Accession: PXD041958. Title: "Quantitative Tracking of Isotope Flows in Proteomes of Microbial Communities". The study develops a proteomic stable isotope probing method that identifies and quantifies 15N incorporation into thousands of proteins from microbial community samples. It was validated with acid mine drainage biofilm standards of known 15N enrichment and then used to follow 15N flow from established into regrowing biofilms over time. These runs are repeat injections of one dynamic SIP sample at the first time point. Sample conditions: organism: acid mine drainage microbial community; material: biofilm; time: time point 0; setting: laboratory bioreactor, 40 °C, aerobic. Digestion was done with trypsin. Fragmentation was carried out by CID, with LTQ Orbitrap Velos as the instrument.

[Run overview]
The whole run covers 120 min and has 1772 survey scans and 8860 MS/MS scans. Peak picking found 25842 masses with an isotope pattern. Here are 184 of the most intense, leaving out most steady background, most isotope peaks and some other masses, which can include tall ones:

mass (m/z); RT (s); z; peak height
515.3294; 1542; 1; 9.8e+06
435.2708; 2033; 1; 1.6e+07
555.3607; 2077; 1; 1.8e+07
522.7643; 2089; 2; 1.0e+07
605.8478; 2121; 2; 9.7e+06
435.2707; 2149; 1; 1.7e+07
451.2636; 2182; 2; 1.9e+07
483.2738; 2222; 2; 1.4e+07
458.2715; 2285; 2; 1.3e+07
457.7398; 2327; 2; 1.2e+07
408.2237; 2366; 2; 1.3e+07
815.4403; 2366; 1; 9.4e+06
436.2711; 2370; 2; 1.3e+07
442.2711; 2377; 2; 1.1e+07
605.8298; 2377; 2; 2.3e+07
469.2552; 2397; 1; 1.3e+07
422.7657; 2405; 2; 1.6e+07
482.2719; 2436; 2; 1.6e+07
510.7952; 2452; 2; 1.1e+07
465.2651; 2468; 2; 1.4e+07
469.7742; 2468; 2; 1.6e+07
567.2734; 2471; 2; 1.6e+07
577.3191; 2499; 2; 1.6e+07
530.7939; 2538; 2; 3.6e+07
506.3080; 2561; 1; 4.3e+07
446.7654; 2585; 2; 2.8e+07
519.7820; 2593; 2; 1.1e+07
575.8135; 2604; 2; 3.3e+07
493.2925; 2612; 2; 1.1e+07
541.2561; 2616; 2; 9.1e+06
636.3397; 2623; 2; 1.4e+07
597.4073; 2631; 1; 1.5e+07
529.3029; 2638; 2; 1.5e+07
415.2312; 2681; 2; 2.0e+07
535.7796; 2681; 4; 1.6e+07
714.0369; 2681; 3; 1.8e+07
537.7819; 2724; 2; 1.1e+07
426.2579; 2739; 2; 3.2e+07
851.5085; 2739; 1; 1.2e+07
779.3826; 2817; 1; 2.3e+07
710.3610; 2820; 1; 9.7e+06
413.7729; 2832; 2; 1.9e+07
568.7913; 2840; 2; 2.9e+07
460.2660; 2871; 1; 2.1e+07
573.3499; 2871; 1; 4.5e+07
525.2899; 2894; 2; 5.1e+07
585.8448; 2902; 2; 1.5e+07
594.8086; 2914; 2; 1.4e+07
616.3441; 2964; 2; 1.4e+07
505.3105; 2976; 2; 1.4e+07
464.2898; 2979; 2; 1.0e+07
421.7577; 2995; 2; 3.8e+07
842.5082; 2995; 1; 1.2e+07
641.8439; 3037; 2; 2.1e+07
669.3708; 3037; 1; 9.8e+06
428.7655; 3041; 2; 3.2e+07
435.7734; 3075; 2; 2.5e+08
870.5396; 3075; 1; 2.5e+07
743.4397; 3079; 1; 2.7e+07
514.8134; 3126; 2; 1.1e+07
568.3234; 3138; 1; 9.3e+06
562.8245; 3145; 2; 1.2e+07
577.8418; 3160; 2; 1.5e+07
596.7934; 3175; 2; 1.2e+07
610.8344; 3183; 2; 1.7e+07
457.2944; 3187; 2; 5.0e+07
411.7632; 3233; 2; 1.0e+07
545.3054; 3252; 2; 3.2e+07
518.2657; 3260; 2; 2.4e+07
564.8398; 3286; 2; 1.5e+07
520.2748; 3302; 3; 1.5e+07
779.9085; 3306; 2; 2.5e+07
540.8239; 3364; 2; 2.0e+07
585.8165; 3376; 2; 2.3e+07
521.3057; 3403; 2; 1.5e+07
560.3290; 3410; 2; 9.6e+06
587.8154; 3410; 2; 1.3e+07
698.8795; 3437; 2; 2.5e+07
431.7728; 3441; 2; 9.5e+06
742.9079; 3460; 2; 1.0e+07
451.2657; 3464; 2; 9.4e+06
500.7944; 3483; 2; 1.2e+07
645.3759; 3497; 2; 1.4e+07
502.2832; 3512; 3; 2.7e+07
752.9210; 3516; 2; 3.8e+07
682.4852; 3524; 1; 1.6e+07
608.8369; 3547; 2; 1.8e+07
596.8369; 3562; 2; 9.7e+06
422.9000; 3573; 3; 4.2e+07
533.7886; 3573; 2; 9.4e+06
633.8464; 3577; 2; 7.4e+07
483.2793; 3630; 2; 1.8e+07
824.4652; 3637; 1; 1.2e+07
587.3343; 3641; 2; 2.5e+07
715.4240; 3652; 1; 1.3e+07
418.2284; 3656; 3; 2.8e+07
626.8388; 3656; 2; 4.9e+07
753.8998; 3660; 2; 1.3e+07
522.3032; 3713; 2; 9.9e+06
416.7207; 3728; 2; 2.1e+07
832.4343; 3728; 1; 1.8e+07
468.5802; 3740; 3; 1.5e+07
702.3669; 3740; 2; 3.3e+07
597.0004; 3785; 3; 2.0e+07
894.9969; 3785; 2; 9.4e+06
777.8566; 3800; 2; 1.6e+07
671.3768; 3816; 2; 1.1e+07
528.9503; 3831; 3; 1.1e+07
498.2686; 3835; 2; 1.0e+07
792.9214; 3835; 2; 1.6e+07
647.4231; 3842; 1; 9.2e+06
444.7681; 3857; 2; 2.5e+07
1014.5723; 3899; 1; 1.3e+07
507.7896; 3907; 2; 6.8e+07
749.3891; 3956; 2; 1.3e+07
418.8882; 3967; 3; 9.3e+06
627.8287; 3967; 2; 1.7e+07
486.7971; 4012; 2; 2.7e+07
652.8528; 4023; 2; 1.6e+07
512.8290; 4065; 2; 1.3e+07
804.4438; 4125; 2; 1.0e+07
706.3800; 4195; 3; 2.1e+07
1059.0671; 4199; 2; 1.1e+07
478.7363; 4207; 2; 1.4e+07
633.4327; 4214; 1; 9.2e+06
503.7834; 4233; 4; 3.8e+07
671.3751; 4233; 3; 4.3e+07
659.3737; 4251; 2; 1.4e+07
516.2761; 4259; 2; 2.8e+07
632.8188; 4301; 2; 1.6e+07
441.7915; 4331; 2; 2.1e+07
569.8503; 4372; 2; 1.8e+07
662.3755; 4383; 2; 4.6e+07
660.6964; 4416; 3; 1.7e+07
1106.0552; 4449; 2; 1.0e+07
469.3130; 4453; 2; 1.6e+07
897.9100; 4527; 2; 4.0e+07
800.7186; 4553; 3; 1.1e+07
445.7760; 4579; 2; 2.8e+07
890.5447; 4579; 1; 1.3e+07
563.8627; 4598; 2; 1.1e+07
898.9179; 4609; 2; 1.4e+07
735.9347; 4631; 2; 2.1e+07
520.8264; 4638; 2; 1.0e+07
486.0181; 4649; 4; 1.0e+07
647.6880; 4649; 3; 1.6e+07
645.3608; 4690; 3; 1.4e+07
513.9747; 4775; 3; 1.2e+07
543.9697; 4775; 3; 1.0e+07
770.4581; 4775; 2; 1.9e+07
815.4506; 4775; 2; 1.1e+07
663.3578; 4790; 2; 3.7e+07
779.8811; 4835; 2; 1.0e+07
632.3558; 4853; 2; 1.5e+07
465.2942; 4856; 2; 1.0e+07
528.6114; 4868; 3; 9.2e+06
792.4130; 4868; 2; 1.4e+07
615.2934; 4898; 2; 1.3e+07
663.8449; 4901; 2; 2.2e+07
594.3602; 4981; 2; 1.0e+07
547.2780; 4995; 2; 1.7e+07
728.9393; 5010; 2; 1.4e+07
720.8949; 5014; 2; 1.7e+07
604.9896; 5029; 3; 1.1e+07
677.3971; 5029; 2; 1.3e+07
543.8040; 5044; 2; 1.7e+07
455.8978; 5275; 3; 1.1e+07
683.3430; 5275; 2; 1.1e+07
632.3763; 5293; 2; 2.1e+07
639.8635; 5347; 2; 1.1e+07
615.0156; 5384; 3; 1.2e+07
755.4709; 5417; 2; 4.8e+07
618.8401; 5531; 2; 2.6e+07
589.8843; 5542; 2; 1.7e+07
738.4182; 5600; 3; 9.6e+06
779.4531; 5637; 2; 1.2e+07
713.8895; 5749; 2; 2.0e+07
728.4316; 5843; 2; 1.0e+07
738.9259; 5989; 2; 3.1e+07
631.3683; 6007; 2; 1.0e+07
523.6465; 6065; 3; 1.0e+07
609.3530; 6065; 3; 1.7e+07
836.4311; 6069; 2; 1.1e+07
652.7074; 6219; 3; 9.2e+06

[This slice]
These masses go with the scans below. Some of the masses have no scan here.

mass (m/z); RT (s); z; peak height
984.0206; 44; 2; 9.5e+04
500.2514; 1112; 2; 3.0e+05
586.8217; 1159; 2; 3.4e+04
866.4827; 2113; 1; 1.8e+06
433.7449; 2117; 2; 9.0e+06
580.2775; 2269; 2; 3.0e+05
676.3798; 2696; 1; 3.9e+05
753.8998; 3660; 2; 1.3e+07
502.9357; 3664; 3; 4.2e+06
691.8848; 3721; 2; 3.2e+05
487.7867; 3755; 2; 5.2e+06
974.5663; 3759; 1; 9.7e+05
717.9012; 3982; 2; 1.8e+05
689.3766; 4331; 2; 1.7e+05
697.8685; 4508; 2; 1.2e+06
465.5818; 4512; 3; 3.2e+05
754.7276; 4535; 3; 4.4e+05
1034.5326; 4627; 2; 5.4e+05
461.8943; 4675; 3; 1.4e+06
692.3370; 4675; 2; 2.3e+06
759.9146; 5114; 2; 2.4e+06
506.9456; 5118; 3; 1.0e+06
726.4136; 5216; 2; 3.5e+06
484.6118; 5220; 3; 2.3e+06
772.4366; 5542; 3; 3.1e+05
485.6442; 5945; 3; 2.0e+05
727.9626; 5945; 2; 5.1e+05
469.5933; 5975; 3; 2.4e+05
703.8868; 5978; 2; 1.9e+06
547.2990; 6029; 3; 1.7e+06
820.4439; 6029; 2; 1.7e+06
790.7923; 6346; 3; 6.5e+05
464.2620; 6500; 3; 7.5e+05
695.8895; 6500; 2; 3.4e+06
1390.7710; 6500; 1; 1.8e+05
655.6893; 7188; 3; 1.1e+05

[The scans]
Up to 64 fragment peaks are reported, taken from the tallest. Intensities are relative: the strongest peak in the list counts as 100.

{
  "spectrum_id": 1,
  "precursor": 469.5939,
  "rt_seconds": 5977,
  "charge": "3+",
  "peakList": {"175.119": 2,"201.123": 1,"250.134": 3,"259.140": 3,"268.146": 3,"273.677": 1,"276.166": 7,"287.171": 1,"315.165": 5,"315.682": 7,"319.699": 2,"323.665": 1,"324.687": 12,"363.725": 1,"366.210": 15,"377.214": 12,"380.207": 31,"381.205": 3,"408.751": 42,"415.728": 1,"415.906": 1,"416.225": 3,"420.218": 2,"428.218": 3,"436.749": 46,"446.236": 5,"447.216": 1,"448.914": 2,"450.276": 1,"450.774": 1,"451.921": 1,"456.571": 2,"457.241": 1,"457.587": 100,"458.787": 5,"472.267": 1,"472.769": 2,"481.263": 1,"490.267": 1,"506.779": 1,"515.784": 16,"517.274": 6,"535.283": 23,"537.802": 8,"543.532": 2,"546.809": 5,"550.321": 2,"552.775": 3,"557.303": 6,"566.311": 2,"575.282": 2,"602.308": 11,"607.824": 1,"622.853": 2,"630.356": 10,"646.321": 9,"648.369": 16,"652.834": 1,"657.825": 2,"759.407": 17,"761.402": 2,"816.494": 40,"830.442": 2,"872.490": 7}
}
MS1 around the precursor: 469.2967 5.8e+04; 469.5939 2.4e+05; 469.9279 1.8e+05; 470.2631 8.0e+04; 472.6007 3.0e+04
Best candidate: SGGLLM[+15.9949]AILASTTR
ID confidence: 99%
Close rivals: none
Fragment assignments:
- y1, 175.12
- y2-NH3, 259.14
- y5++, 268.15
- y2, 276.17
- a4, 287.17
- b4, 315.17
- y6-H2O++, 315.68
- y6++, 324.69
- y3, 377.21
- y4-H2O, 446.24
- y4-NH3, 447.22
- y9-H2O++, 481.26
- y9++, 490.27
- y5-H2O, 517.27
- y5, 535.28
- y10-H2O++, 537.80
- y10++, 546.81
- b6, 575.28
- y12-H2O++, 622.85
- y6-H2O, 630.36
- b7, 646.32
- y6, 648.37
- b8, 759.41
- b9, 872.49

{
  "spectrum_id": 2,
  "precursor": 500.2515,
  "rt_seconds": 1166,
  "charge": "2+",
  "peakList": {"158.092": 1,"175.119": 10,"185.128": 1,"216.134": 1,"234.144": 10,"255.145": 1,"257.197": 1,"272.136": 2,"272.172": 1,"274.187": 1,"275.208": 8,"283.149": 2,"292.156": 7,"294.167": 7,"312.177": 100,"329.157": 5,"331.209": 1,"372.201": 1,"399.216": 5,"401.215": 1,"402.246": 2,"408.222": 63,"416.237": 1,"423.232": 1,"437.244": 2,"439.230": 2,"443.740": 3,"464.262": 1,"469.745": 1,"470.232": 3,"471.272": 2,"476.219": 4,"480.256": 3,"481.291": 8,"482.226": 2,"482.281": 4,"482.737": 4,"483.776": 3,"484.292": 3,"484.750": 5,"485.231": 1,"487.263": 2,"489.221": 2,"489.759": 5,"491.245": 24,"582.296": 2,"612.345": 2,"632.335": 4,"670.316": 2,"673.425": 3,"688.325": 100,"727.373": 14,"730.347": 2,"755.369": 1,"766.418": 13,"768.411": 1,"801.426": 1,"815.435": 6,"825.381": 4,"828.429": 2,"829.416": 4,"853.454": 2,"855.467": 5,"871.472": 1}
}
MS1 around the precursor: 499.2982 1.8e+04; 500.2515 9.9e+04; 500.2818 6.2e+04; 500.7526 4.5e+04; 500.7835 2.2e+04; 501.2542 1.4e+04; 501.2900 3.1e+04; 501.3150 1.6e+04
Best candidate: not identified

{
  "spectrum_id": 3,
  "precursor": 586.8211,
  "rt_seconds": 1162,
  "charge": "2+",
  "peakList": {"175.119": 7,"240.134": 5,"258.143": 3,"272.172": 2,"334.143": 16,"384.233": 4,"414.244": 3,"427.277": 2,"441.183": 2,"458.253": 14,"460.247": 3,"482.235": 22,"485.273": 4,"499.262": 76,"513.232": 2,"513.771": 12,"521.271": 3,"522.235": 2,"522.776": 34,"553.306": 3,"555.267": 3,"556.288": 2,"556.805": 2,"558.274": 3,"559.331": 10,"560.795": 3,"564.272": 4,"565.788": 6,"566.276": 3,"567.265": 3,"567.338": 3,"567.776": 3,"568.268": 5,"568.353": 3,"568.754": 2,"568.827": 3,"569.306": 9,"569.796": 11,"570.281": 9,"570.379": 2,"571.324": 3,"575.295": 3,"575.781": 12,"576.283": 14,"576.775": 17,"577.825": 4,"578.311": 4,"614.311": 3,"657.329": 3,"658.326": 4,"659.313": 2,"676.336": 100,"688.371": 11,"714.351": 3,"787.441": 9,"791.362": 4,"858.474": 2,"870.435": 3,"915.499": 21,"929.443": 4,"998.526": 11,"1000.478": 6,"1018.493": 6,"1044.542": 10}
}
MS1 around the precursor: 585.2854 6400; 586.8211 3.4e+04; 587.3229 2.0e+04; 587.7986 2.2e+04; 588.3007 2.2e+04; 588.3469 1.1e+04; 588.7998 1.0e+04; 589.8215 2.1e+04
Best candidate: KEGAVENAAKR
ID confidence: 99%
Close rivals: none
Fragment assignments:
- y1, 175.12
- b2-H2O, 240.13
- b2, 258.14
- y4-H2O, 427.28
- y9++, 458.25
- b5, 485.27
- y10-H2O++, 513.77
- y10++, 522.78
- y5, 559.33
- parent-NH3++, 578.31
- b6, 614.31
- y6, 688.37
- y7, 787.44
- y8, 858.47
- b9, 870.44
- y9, 915.50
- b10, 998.53
- y10, 1044.54

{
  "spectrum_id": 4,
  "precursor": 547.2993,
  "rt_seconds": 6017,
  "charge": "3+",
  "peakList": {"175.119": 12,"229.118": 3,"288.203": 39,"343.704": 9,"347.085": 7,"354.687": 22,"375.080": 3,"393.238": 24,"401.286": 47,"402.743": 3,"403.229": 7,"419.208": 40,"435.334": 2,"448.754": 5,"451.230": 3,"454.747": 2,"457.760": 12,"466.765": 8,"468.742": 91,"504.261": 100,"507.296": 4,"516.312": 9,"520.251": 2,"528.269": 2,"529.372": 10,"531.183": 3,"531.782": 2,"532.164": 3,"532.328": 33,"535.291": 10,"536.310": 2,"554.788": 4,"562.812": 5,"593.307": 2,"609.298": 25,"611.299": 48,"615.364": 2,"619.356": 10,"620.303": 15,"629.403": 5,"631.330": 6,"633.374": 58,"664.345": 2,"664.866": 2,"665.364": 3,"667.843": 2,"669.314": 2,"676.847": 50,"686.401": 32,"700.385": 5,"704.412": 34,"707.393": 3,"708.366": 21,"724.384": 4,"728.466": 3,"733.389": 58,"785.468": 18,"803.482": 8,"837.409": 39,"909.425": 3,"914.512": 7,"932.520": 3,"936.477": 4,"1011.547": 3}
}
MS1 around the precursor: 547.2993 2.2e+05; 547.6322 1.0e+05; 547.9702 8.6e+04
Best candidate: HALESAVEVATMILR
ID confidence: 99%
Close rivals: none
Fragment assignments:
- y1, 175.12
- internal VE, 229.12
- y2, 288.20
- y6-H2O++, 343.70
- b7++, 354.69
- y7-H2O++, 393.24
- y3, 401.29
- b8++, 419.21
- b4, 451.23
- y8-H2O++, 457.76
- y8++, 466.77
- b9++, 468.74
- b10++, 504.26
- y9-H2O++, 507.30
- b5-H2O, 520.25
- y4, 532.33
- b11++, 554.79
- b6, 609.30
- b12-H2O++, 611.30
- y5-H2O, 615.36
- b12++, 620.30
- y5, 633.37
- b13-H2O++, 667.84
- b13++, 676.85
- y6-H2O, 686.40
- y6, 704.41
- y13-H2O++, 707.39
- b7, 708.37
- b14-H2O++, 724.38
- b14++, 733.39
- y7-H2O, 785.47
- y7, 803.48
- b8, 837.41
- y8-H2O, 914.51
- y8, 932.52
- b9, 936.48

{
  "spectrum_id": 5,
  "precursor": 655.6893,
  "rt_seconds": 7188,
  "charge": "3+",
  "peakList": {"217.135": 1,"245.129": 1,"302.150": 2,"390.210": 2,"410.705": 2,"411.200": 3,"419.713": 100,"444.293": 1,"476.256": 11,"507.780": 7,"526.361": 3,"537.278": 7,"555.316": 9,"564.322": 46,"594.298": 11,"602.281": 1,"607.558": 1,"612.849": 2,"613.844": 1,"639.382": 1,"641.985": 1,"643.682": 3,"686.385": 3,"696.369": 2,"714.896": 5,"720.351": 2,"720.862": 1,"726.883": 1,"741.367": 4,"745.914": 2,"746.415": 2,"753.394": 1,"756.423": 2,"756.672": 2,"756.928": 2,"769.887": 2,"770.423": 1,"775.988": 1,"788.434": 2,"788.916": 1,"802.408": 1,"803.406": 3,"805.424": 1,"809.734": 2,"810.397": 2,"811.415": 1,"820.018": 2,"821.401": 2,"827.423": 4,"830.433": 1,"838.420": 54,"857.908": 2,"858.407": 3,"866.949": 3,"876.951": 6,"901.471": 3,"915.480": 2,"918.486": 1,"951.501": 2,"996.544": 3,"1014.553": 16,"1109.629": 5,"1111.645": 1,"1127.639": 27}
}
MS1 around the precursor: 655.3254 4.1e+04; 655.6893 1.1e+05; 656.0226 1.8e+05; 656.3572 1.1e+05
Best candidate: VLTLVDEMLLPFGFTNR
ID confidence: 99%
Close rivals: none
Fragment assignments:
- internal ML-CO, 217.14
- internal ML, 245.13
- internal PFG, 302.15
- y3, 390.21
- y7-H2O++, 410.71
- y7-NH3++, 411.20
- y7++, 419.71
- y8++, 476.26
- b5, 526.36
- y4, 537.28
- y5, 594.30
- y12++, 720.35
- y6, 741.37
- y13++, 769.89
- b7, 770.42
- y7-NH3, 821.40
- y7, 838.42
- y15++, 876.95
- b8, 901.47
- y8, 951.50
- b9-H2O, 996.54
- b9, 1014.55
- b10-H2O, 1109.63
- b10, 1127.64

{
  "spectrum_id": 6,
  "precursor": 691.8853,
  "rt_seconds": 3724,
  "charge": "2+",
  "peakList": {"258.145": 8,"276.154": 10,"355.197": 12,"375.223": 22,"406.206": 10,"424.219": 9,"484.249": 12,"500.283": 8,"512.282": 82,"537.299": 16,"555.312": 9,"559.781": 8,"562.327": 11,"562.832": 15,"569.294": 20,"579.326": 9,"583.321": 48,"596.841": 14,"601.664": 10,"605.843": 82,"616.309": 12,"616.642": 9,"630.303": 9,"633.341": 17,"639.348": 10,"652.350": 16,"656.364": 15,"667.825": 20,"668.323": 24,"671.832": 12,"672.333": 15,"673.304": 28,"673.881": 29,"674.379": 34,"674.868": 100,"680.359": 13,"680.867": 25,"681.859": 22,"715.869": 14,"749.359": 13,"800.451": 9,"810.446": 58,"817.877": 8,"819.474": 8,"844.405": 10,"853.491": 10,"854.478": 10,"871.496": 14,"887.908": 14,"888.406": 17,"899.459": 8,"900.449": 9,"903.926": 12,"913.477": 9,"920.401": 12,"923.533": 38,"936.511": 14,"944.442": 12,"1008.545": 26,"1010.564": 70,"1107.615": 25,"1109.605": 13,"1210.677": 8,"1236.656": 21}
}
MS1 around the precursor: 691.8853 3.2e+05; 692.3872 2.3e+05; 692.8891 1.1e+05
Best candidate: ATSLSLNLAHVQ[+0.9840]K
ID confidence: 99%
Close rivals: none
Fragment assignments:
- y2-H2O, 258.15
- y2, 276.15
- b4-H2O, 355.20
- y3, 375.22
- y4, 512.28
- b6-H2O, 555.31
- y10++, 562.33
- y10++ isotope, 562.83
- y5, 583.32
- y11-H2O++, 596.84
- y11++, 605.84
- y12++, 656.36
- b8, 800.45
- y7, 810.45
- b9, 871.50
- y8, 923.53
- b10, 1008.55
- y9, 1010.56
- b11, 1107.62
- y11, 1210.68
- b12, 1236.66

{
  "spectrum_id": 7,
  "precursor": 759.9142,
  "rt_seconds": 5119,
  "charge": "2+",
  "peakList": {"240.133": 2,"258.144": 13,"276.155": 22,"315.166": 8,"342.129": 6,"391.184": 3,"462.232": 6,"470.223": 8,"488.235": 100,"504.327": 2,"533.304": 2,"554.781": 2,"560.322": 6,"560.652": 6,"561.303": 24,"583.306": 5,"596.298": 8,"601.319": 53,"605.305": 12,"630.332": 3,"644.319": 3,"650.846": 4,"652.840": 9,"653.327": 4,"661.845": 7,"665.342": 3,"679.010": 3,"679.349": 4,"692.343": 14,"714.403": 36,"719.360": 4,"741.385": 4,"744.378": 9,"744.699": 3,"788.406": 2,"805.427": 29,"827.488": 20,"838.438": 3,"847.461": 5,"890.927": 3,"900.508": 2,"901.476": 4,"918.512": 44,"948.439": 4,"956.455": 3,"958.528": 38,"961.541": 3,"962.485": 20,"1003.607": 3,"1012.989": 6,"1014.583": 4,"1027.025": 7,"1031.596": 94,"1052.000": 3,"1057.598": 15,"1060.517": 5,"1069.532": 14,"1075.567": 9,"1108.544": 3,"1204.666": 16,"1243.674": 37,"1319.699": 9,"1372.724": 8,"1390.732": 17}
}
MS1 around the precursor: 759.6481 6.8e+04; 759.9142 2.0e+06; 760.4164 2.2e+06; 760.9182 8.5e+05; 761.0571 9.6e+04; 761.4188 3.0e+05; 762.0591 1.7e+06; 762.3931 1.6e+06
Best candidate: KADFVMILLPDEK
ID confidence: 99%
Close rivals: none
Fragment assignments:
- y2-H2O, 258.14
- y2, 276.16
- b3, 315.17
- internal PDE, 342.13
- y3, 391.18
- b4, 462.23
- y4-H2O, 470.22
- y4, 488.24
- a5, 533.30
- b5, 561.30
- y5-H2O, 583.31
- y5, 601.32
- b6, 692.34
- y6, 714.40
- b7-NH3, 788.41
- b7, 805.43
- y7, 827.49
- b8-H2O, 900.51
- b8, 918.51
- y8, 958.53
- a9, 1003.61
- b9, 1031.60
- y9, 1057.60
- y10, 1204.67
- b11, 1243.67
- y11, 1319.70
- b12, 1372.72
- y12, 1390.73

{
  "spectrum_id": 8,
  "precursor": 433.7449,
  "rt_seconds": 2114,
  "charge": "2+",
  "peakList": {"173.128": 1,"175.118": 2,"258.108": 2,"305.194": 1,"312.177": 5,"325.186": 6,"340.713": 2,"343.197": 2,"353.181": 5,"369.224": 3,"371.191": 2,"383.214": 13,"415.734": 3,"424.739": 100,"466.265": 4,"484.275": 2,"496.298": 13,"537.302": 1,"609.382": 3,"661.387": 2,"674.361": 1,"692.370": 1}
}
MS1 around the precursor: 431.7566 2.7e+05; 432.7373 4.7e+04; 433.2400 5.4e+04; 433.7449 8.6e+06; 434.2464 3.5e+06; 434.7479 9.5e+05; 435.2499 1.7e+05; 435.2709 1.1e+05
Best candidate: EGAILAHR
ID confidence: 99%
Close rivals: none
Fragment assignments:
- y1, 175.12
- b3, 258.11
- y5++, 305.19
- y2, 312.18
- y6++, 340.71
- a4, 343.20
- b4-H2O, 353.18
- y7++, 369.22
- b4, 371.19
- y3, 383.21
- parent-H2O++, 424.74
- b5-H2O, 466.27
- b5, 484.28
- y4, 496.30
- b6-H2O, 537.30
- y5, 609.38
- b7-H2O, 674.36
- b7, 692.37

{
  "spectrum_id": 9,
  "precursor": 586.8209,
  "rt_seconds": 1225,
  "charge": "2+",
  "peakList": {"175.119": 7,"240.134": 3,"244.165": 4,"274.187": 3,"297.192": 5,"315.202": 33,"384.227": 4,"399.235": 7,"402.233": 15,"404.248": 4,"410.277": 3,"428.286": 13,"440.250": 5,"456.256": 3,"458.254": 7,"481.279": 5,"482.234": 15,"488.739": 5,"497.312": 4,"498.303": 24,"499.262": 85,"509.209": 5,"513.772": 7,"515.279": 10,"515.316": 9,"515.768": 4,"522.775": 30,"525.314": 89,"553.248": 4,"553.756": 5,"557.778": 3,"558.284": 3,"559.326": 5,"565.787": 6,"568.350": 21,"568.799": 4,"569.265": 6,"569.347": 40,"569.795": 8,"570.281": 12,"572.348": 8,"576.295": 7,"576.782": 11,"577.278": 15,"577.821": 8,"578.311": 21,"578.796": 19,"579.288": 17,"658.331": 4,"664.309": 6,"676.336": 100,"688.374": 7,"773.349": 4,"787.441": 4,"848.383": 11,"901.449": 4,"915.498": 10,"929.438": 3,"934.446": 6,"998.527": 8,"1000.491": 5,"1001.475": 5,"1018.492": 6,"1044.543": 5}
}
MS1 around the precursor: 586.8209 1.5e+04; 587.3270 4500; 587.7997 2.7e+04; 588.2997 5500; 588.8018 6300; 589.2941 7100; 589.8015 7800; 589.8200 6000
The same precursor as scan 3. The peaks in common include that scan's y1, y5, y6, y7, y9, y9++, y10 and y10++.
Best candidate: KEGAVENAAKR
ID confidence: 90%
Close rivals: none
Fragment assignments:
- y1, 175.12
- b2-H2O, 240.13
- y9++, 458.25
- y10-H2O++, 513.77
- y10++, 522.78
- y5, 559.33
- parent-H2O++, 577.82
- parent-NH3++, 578.31
- y6, 688.37
- y7, 787.44
- y9, 915.50
- b10, 998.53
- y10, 1044.54

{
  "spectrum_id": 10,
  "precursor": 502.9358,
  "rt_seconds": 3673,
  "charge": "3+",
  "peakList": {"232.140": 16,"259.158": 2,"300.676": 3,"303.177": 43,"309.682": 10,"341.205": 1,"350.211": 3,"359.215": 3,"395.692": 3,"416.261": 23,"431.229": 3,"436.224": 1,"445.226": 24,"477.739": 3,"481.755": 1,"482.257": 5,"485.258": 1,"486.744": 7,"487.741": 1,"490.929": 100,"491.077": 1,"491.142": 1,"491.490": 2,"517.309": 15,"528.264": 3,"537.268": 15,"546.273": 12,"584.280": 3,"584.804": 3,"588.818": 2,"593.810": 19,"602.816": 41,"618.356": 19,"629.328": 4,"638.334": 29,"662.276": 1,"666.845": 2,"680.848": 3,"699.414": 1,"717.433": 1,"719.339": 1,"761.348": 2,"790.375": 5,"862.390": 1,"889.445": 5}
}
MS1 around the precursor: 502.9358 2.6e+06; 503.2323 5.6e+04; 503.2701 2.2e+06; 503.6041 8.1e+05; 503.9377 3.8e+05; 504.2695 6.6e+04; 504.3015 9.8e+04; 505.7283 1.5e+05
Best candidate: KMDLSSGAVTTLAGR
ID confidence: 99%
Close rivals: none
Fragment assignments:
- y2, 232.14
- y5++, 259.16
- y6-H2O++, 300.68
- y3, 303.18
- y6++, 309.68
- y7-H2O++, 350.21
- y7++, 359.22
- b8++, 395.69
- y4, 416.26
- b9-H2O++, 436.22
- b9++, 445.23
- b10-H2O++, 486.74
- y5, 517.31
- b11-H2O++, 537.27
- b11++, 546.27
- b12-H2O++, 593.81
- b12++, 602.82
- y6, 618.36
- b13-H2O++, 629.33
- b13++, 638.33
- b14++, 666.85
- y14-H2O++, 680.85
- y7-H2O, 699.41
- b7, 719.34
- b8, 790.38
- b9, 889.45

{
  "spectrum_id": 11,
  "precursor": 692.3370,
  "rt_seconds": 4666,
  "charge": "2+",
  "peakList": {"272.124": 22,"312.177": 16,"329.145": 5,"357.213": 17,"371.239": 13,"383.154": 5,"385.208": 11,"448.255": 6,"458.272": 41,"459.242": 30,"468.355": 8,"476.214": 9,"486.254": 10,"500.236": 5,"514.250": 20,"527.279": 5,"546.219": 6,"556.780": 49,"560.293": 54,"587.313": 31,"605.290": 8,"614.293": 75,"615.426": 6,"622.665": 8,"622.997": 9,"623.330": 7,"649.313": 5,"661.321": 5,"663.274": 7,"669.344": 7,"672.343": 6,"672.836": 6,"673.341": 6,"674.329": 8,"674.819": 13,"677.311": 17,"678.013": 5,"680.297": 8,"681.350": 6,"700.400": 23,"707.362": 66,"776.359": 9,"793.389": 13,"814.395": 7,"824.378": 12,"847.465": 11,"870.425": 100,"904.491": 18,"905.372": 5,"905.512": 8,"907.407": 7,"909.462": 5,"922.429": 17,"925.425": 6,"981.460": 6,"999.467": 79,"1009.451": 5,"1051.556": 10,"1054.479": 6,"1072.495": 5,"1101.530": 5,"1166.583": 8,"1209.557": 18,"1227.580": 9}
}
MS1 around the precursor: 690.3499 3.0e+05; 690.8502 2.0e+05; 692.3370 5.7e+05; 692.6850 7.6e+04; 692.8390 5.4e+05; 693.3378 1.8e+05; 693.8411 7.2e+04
Best candidate: GVDIEYFTFHR
ID confidence: 99%
Close rivals: none
Fragment assignments:
- b3, 272.12
- y2, 312.18
- a4, 357.21
- b4, 385.21
- y3, 459.24
- a5, 486.25
- y7++, 500.24
- b5, 514.25
- y8++, 556.78
- y4, 560.29
- y9++, 614.29
- b6, 677.31
- y5, 707.36
- b7, 824.38
- y6, 870.43
- b8, 925.43
- y7-H2O, 981.46
- y7, 999.47
- b9-H2O, 1054.48
- b9, 1072.50
- b10, 1209.56
- y9, 1227.58

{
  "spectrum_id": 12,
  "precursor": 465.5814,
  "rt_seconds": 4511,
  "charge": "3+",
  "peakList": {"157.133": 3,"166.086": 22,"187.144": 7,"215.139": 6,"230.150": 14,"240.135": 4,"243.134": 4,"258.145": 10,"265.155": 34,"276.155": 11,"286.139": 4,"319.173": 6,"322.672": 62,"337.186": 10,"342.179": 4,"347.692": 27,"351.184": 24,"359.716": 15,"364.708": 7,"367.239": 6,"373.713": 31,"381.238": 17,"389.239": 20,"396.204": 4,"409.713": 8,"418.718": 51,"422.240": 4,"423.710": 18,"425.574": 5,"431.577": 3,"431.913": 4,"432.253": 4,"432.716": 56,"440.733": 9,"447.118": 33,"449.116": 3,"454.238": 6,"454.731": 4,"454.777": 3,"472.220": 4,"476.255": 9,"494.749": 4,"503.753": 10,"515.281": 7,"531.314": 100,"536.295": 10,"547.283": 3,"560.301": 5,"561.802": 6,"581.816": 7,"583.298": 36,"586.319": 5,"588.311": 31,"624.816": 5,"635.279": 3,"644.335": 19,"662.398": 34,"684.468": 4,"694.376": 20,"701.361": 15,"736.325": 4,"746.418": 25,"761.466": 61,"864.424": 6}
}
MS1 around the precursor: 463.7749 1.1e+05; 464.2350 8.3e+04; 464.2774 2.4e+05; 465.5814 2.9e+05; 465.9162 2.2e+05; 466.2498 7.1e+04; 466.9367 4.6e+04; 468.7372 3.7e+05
Best candidate: TKLGDWYAAIEK
ID confidence: 99%
Close rivals: none
Fragment assignments:
- internal IE-CO, 215.14
- b2, 230.15
- internal IE, 243.13
- b5++, 258.15
- y2, 276.16
- internal LGD, 286.14
- b6-H2O++, 342.18
- y6++, 347.69
- b6++, 351.18
- y3, 389.24
- b7-H2O++, 423.71
- b7++, 432.72
- y7++, 440.73
- internal LGDW, 472.22
- b9-H2O++, 494.75
- b9++, 503.75
- b5, 515.28
- y5, 531.31
- b10++, 560.30
- y10++, 583.30
- b11++, 624.82
- y6, 694.38
- b6, 701.36
- b7, 864.42

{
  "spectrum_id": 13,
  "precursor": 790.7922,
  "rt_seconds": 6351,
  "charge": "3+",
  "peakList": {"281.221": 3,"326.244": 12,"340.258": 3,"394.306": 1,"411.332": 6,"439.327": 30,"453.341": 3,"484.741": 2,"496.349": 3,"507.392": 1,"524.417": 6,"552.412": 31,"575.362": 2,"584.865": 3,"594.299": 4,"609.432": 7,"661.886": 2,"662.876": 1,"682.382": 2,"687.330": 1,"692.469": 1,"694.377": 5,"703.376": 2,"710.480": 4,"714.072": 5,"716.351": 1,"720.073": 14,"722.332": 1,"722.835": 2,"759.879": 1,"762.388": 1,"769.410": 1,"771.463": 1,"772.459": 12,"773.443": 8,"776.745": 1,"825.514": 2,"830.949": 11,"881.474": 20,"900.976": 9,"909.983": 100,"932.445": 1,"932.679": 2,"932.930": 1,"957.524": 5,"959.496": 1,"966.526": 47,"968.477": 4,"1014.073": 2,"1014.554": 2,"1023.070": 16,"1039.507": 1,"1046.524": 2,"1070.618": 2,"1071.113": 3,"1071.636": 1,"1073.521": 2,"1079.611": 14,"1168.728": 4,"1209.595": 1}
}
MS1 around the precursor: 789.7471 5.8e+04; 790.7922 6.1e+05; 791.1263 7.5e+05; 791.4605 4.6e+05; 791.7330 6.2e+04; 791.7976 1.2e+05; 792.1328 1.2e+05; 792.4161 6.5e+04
Best candidate: VILLIGTDPVAESN[+0.9840]ITGLFLKR
ID confidence: 70%
Close rivals: none
Fragment assignments:
- b3, 326.24
- internal ILL, 340.26
- a4, 411.33
- b4, 439.33
- internal ILLI, 453.34
- a5, 524.42
- b5, 552.41
- b6, 609.43
- y19+++, 682.38
- b7-H2O, 692.47
- b7, 710.48
- y20+++, 720.07
- y14++, 773.44
- b8, 825.51
- y15++, 830.95
- y16++, 881.47
- y17-H2O++, 900.98
- y17++, 909.98
- y18-H2O++, 957.52
- y18++, 966.53
- y19-NH3++, 1014.55
- y19++, 1023.07
- y20++, 1079.61

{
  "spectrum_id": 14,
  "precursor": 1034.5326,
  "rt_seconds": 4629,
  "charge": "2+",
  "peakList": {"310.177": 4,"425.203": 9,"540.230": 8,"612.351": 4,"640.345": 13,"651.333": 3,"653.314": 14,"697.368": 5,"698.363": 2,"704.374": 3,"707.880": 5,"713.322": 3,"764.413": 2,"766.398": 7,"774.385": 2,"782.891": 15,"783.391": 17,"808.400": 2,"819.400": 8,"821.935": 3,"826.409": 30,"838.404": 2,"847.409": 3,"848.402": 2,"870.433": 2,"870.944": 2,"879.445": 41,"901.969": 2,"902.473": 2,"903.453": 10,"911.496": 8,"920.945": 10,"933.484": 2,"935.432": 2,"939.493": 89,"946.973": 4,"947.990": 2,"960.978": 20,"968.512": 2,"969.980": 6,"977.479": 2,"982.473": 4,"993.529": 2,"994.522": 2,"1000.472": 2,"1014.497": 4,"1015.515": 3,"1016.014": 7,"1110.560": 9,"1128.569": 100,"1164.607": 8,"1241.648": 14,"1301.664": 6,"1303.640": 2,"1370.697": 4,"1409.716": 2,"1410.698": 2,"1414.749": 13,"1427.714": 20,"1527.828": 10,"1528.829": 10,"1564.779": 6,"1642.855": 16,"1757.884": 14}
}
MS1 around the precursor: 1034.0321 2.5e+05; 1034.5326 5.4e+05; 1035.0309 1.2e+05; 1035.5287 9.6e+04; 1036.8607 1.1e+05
Best candidate: LLFEHGEIPQHIIDDYK as its M+1 isotope
ID confidence: 99%
Close rivals: none
Fragment assignments:
- y2, 310.18
- y3, 425.20
- y4, 540.23
- a5, 612.35
- b5, 640.35
- b11++, 651.33
- y5, 653.31
- b6, 697.37
- internal PQHIID, 704.37
- b12++, 707.88
- b13++, 764.41
- y6, 766.40
- y13-NH3++, 774.39
- y13++, 782.89
- y13++ isotope, 783.39
- b7-H2O, 808.40
- b14++, 821.94
- b7, 826.41
- y14-H2O++, 838.40
- y14++, 847.41
- b15-H2O++, 870.43
- b15-NH3++, 870.94
- b15++, 879.45
- y7, 903.45
- a8, 911.50
- y15++, 920.95
- b8, 939.49
- b16++, 960.98
- y16++, 977.48
- y8-NH3, 1014.50
- y9-H2O, 1110.56
- y9, 1128.57
- b10, 1164.61
- y10, 1241.65
- b11, 1301.66
- y11, 1370.70
- y12-H2O, 1409.72
- y12-NH3, 1410.70
- b12, 1414.75
- y12, 1427.71
- b13, 1527.83
- b13 isotope, 1528.83
- y13, 1564.78
- b14, 1642.86
- b15, 1757.88

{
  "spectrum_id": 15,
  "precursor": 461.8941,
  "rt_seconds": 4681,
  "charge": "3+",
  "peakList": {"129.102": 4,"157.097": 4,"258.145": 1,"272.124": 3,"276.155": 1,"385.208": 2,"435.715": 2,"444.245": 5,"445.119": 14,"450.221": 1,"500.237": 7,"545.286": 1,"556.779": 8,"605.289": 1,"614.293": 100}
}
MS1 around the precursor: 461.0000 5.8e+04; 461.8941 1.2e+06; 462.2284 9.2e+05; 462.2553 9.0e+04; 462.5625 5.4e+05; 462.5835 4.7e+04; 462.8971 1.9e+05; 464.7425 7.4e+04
The same neutral mass as scan 11, in a different charge state and at about the same time. The peaks in common include scan 11's b3, b4, y7++, y8++ and y9++.
Best candidate: GVDIEYFTFHR
ID confidence: 99%
Close rivals: none
Fragment assignments:
- a2, 129.10
- b2, 157.10
- b3, 272.12
- b4, 385.21
- y6++, 435.72
- y7++, 500.24
- y8++, 556.78
- y9++, 614.29

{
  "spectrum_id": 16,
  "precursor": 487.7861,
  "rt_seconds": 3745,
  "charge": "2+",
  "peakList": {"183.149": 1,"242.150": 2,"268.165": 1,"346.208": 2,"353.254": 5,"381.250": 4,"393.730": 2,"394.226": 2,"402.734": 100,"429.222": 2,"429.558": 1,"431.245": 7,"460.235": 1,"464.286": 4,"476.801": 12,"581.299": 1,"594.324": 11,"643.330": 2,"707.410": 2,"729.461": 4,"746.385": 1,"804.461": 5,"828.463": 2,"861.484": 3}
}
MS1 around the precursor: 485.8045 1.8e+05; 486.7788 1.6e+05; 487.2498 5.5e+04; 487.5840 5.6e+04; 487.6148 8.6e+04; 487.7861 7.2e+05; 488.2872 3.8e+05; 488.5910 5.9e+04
Best candidate: LGPITFAQK
ID confidence: 99%
Close rivals: none
Fragment assignments:
- b3, 268.17
- y3, 346.21
- a4, 353.25
- b4, 381.25
- y7-H2O++, 393.73
- y7++, 402.73
- y8++, 431.25
- b5-H2O, 464.29
- y5, 594.32
- y6, 707.41
- y7, 804.46
- b8, 828.46
- y8, 861.48

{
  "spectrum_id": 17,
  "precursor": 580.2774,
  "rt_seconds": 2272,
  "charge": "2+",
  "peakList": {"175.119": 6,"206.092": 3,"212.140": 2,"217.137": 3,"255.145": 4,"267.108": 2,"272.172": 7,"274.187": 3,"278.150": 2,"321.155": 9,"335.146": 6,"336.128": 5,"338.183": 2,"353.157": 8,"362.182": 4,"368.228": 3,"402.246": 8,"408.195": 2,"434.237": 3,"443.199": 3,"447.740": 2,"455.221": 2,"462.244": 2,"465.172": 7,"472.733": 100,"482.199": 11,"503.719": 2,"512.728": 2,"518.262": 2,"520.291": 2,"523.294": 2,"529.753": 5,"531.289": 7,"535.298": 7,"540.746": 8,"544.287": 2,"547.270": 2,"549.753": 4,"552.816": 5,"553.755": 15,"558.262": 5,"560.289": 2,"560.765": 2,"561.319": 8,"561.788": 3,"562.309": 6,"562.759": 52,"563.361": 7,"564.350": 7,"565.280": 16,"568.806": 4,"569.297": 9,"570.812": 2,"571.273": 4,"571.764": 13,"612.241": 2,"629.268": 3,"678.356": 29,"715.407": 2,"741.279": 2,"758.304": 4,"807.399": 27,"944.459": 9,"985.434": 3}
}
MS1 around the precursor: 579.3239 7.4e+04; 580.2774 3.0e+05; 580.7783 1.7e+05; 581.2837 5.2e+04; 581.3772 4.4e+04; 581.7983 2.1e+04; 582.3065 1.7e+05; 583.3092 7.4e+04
Best candidate: no peptide assigned

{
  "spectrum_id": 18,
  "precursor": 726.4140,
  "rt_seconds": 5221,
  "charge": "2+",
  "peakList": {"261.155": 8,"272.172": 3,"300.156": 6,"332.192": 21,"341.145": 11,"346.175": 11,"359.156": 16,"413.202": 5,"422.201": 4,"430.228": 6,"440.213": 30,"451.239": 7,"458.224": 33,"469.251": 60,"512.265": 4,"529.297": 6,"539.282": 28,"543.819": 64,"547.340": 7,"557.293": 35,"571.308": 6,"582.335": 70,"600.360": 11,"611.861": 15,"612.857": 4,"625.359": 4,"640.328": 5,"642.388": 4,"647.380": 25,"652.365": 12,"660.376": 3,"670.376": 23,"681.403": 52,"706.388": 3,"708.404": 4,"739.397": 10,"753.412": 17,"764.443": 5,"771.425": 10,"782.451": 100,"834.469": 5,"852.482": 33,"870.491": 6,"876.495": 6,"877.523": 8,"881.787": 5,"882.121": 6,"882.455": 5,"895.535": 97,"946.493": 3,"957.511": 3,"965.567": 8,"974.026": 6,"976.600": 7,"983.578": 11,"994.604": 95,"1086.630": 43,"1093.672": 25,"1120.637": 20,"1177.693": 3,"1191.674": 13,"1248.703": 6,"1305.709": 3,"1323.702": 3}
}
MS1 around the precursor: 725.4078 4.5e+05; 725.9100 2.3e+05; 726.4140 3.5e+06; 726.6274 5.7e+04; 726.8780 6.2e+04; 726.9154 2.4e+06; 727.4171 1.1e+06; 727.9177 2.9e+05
Best candidate: SAAEVVLTVLHAGGK
ID confidence: 99%
Close rivals: none
Fragment assignments:
- y3, 261.16
- internal AEV, 300.16
- y4, 332.19
- b4-H2O, 341.15
- b4, 359.16
- a5, 430.23
- b5-H2O, 440.21
- b5, 458.22
- y5, 469.25
- a6, 529.30
- b6-H2O, 539.28
- y11++, 547.34
- b6, 557.29
- y6, 582.34
- y12++, 611.86
- y13++, 647.38
- b7-H2O, 652.37
- b7, 670.38
- y7, 681.40
- b8-H2O, 753.41
- y8-H2O, 764.44
- b8, 771.43
- y8, 782.45
- b9-H2O, 852.48
- b9, 870.49
- y9-H2O, 877.52
- y9, 895.54
- b10-H2O, 965.57
- y10-H2O, 976.60
- b10, 983.58
- y10, 994.60
- y11, 1093.67
- b11, 1120.64
- b12, 1191.67
- b13, 1248.70
- b14, 1305.71

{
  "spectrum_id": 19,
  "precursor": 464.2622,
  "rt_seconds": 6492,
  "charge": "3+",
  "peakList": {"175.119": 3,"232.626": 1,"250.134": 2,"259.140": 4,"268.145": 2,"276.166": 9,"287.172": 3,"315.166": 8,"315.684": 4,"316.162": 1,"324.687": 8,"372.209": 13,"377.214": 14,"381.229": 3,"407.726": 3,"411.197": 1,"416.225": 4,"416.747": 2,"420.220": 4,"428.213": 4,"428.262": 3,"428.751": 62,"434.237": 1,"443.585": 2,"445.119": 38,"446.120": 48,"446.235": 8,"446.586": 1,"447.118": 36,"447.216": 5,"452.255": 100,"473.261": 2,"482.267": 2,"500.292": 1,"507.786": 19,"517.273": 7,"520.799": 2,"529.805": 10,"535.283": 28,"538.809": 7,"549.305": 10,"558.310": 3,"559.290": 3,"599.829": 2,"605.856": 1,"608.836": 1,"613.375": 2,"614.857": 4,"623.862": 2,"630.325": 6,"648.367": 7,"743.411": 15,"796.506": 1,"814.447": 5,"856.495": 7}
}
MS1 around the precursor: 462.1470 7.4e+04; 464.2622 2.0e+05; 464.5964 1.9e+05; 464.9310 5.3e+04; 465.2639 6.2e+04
Relative to scan 1, the neutral mass is about 16.00 Da lighter. Shared peaks include that scan's b4, y1, y2, y3, y5, y5++, y6 and y6++. Shifted by that mass, divided by the ion's charge: that scan's b6 to 559.29, b7 to 630.33, b8 to 743.41, b9 to 856.50, y9++ to 482.27.
Best candidate: SGGLLMAILASTTR
ID confidence: 99%
Close rivals: none
Fragment assignments:
- y1, 175.12
- y4++, 232.63
- y2-NH3, 259.14
- y5++, 268.15
- y2, 276.17
- a4, 287.17
- b4, 315.17
- y6-H2O++, 315.68
- y6++, 324.69
- y3, 377.21
- y7++, 381.23
- y8++, 416.75
- y4-H2O, 446.24
- y4-NH3, 447.22
- y9-H2O++, 473.26
- y9++, 482.27
- y5-H2O, 517.27
- y10-H2O++, 529.81
- y5, 535.28
- y10++, 538.81
- b6, 559.29
- y12-H2O++, 614.86
- y12++, 623.86
- b7, 630.33
- y6, 648.37
- b8, 743.41
- b9, 856.50

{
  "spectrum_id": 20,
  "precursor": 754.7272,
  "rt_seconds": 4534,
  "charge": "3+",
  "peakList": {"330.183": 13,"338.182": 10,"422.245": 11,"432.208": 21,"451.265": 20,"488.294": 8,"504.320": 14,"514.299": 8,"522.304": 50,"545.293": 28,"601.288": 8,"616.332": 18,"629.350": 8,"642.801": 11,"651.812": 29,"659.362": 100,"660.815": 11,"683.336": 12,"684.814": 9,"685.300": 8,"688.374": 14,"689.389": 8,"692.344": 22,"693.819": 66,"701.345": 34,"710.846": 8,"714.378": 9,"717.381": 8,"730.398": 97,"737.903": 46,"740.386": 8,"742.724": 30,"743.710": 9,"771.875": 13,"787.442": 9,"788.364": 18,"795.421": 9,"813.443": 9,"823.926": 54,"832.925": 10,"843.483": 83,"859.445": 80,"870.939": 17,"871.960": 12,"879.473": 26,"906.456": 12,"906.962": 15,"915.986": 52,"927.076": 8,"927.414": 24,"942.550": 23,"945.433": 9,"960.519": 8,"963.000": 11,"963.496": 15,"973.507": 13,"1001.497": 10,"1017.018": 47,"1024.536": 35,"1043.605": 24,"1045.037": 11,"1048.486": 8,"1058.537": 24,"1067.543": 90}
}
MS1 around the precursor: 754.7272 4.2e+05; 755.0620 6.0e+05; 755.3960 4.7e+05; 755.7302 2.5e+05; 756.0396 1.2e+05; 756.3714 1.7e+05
Best candidate: KTSDIAGDGTTTATVLAHAIYR
ID confidence: 99%
Close rivals: none
Fragment assignments:
- y5++, 330.18
- y2, 338.18
- y7++, 422.25
- b4, 432.21
- y3, 451.27
- y4, 522.30
- b5, 545.29
- b13-H2O++, 601.29
- b6, 616.33
- b14-H2O++, 651.81
- y5, 659.36
- b14++, 660.82
- b15-H2O++, 701.35
- y6, 730.40
- y14++, 737.90
- y15++, 795.42
- y16++, 823.93
- y7, 843.48
- y17++, 859.45
- b18++, 870.94
- b19++, 906.46
- b19++ isotope, 906.96
- y18++, 915.99
- y8, 942.55
- b20++, 963.00
- b20++ isotope, 963.50
- y19++, 973.51
- y20++, 1017.02
- y9, 1043.61
- y21-H2O++, 1058.54
- y21++, 1067.54

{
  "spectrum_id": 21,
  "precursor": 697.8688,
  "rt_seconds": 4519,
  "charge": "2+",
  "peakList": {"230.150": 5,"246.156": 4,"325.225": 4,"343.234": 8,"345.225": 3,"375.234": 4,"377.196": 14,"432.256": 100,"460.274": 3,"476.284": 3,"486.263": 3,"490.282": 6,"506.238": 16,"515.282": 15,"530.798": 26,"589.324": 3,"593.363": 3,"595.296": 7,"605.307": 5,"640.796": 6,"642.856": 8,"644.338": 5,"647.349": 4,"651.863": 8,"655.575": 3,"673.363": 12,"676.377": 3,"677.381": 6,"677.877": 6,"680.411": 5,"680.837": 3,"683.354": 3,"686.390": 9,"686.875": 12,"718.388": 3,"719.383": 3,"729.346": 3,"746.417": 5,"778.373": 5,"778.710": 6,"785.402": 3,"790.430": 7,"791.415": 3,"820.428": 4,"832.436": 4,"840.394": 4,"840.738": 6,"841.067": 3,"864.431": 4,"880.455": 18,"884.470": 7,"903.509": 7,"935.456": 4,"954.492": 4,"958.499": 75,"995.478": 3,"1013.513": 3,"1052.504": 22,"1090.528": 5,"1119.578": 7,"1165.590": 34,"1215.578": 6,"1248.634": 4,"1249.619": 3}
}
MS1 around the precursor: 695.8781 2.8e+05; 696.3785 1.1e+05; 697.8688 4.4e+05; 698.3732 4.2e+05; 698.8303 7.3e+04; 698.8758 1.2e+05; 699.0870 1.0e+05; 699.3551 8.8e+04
The same neutral mass as scan 12, at another charge and at about the same time. Shared peaks include scan 12's b2, b5 and b7.
Best candidate: TKLGDWYAAIEK
ID confidence: 99%
Close rivals: none
Fragment assignments:
- b2, 230.15
- b3-H2O, 325.23
- b3, 343.23
- y4, 460.27
- b5, 515.28
- y11++, 647.35
- y6-H2O, 676.38
- b6-H2O, 683.35
- b7, 864.43
- y7, 880.46
- b8, 935.46
- y8, 995.48
- y9, 1052.50
- b10, 1119.58
- y10, 1165.59
- b11, 1248.63

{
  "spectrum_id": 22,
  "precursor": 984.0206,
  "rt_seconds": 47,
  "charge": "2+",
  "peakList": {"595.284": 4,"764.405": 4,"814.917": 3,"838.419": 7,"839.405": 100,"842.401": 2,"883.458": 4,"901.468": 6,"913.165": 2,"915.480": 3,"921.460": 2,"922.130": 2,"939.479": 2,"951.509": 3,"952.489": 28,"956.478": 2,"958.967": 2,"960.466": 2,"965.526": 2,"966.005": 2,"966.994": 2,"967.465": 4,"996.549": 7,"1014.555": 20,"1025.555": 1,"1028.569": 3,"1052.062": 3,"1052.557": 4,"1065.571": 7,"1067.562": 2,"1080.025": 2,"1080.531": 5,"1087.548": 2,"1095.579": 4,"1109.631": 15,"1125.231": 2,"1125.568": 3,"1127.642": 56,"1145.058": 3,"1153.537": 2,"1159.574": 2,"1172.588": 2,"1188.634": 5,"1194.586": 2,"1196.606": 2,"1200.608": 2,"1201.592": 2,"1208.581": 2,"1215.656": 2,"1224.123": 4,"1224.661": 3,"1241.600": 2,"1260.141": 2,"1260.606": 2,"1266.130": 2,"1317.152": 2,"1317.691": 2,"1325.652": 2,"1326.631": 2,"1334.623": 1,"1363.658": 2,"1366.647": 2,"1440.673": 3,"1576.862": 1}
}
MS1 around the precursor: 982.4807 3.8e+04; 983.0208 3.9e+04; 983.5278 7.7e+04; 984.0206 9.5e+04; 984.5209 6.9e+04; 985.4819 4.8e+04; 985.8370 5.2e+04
Best candidate: no confident match

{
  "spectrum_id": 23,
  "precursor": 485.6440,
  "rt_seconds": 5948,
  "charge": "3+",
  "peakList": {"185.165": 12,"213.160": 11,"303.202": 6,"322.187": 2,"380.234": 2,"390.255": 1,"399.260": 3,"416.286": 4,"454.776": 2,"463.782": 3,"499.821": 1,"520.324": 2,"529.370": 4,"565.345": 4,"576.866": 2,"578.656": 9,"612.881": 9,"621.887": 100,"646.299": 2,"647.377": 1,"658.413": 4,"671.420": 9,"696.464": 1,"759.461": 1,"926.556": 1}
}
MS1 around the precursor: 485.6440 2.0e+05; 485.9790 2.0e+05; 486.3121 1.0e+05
Best candidate: IVLKELTELLGVK
ID confidence: 99%
Close rivals: none
Fragment assignments:
- a2, 185.17
- b2, 213.16
- y3, 303.20
- y7++, 380.23
- b7-H2O++, 390.26
- b7++, 399.26
- y4, 416.29
- b8-H2O++, 454.78
- b8++, 463.78
- b9++, 520.32
- y5, 529.37
- y10++, 565.35
- b10++, 576.87
- y11-H2O++, 612.88
- y11++, 621.89
- y6, 658.41
- y12++, 671.42
- b6, 696.46
- y7, 759.46
- b8, 926.56

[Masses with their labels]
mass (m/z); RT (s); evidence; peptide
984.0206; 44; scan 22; unlabelled
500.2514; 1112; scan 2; unlabelled
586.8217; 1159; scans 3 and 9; KEGAVENAAKR
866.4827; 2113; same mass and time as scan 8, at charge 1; EGAILAHR
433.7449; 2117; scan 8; EGAILAHR
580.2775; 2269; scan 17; unlabelled
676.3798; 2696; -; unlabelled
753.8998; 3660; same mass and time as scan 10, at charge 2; KMDLSSGAVTTLAGR
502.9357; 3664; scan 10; KMDLSSGAVTTLAGR
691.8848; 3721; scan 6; ATSLSLNLAHVQ[+0.9840]K
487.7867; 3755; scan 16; LGPITFAQK
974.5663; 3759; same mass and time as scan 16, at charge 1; LGPITFAQK
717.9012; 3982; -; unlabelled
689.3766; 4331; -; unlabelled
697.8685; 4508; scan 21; TKLGDWYAAIEK
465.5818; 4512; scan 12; TKLGDWYAAIEK
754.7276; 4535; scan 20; KTSDIAGDGTTTATVLAHAIYR
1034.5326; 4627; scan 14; LLFEHGEIPQHIIDDYK as its M+1 isotope
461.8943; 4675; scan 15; GVDIEYFTFHR
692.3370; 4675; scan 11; GVDIEYFTFHR
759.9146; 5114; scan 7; KADFVMILLPDEK
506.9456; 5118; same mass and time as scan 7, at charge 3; KADFVMILLPDEK
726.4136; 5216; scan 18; SAAEVVLTVLHAGGK
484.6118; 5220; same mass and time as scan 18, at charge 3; SAAEVVLTVLHAGGK
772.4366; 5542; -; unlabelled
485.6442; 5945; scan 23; IVLKELTELLGVK
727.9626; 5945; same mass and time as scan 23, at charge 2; IVLKELTELLGVK
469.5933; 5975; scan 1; SGGLLM[+15.9949]AILASTTR
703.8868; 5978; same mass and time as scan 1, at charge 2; SGGLLM[+15.9949]AILASTTR
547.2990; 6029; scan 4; HALESAVEVATMILR
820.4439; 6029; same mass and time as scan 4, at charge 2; HALESAVEVATMILR
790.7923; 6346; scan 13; VILLIGTDPVAESN[+0.9840]ITGLFLKR (uncertain)
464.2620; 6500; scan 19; SGGLLMAILASTTR
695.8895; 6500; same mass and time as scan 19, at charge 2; SGGLLMAILASTTR
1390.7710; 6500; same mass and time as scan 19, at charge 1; SGGLLMAILASTTR
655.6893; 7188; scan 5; VLTLVDEMLLPFGFTNR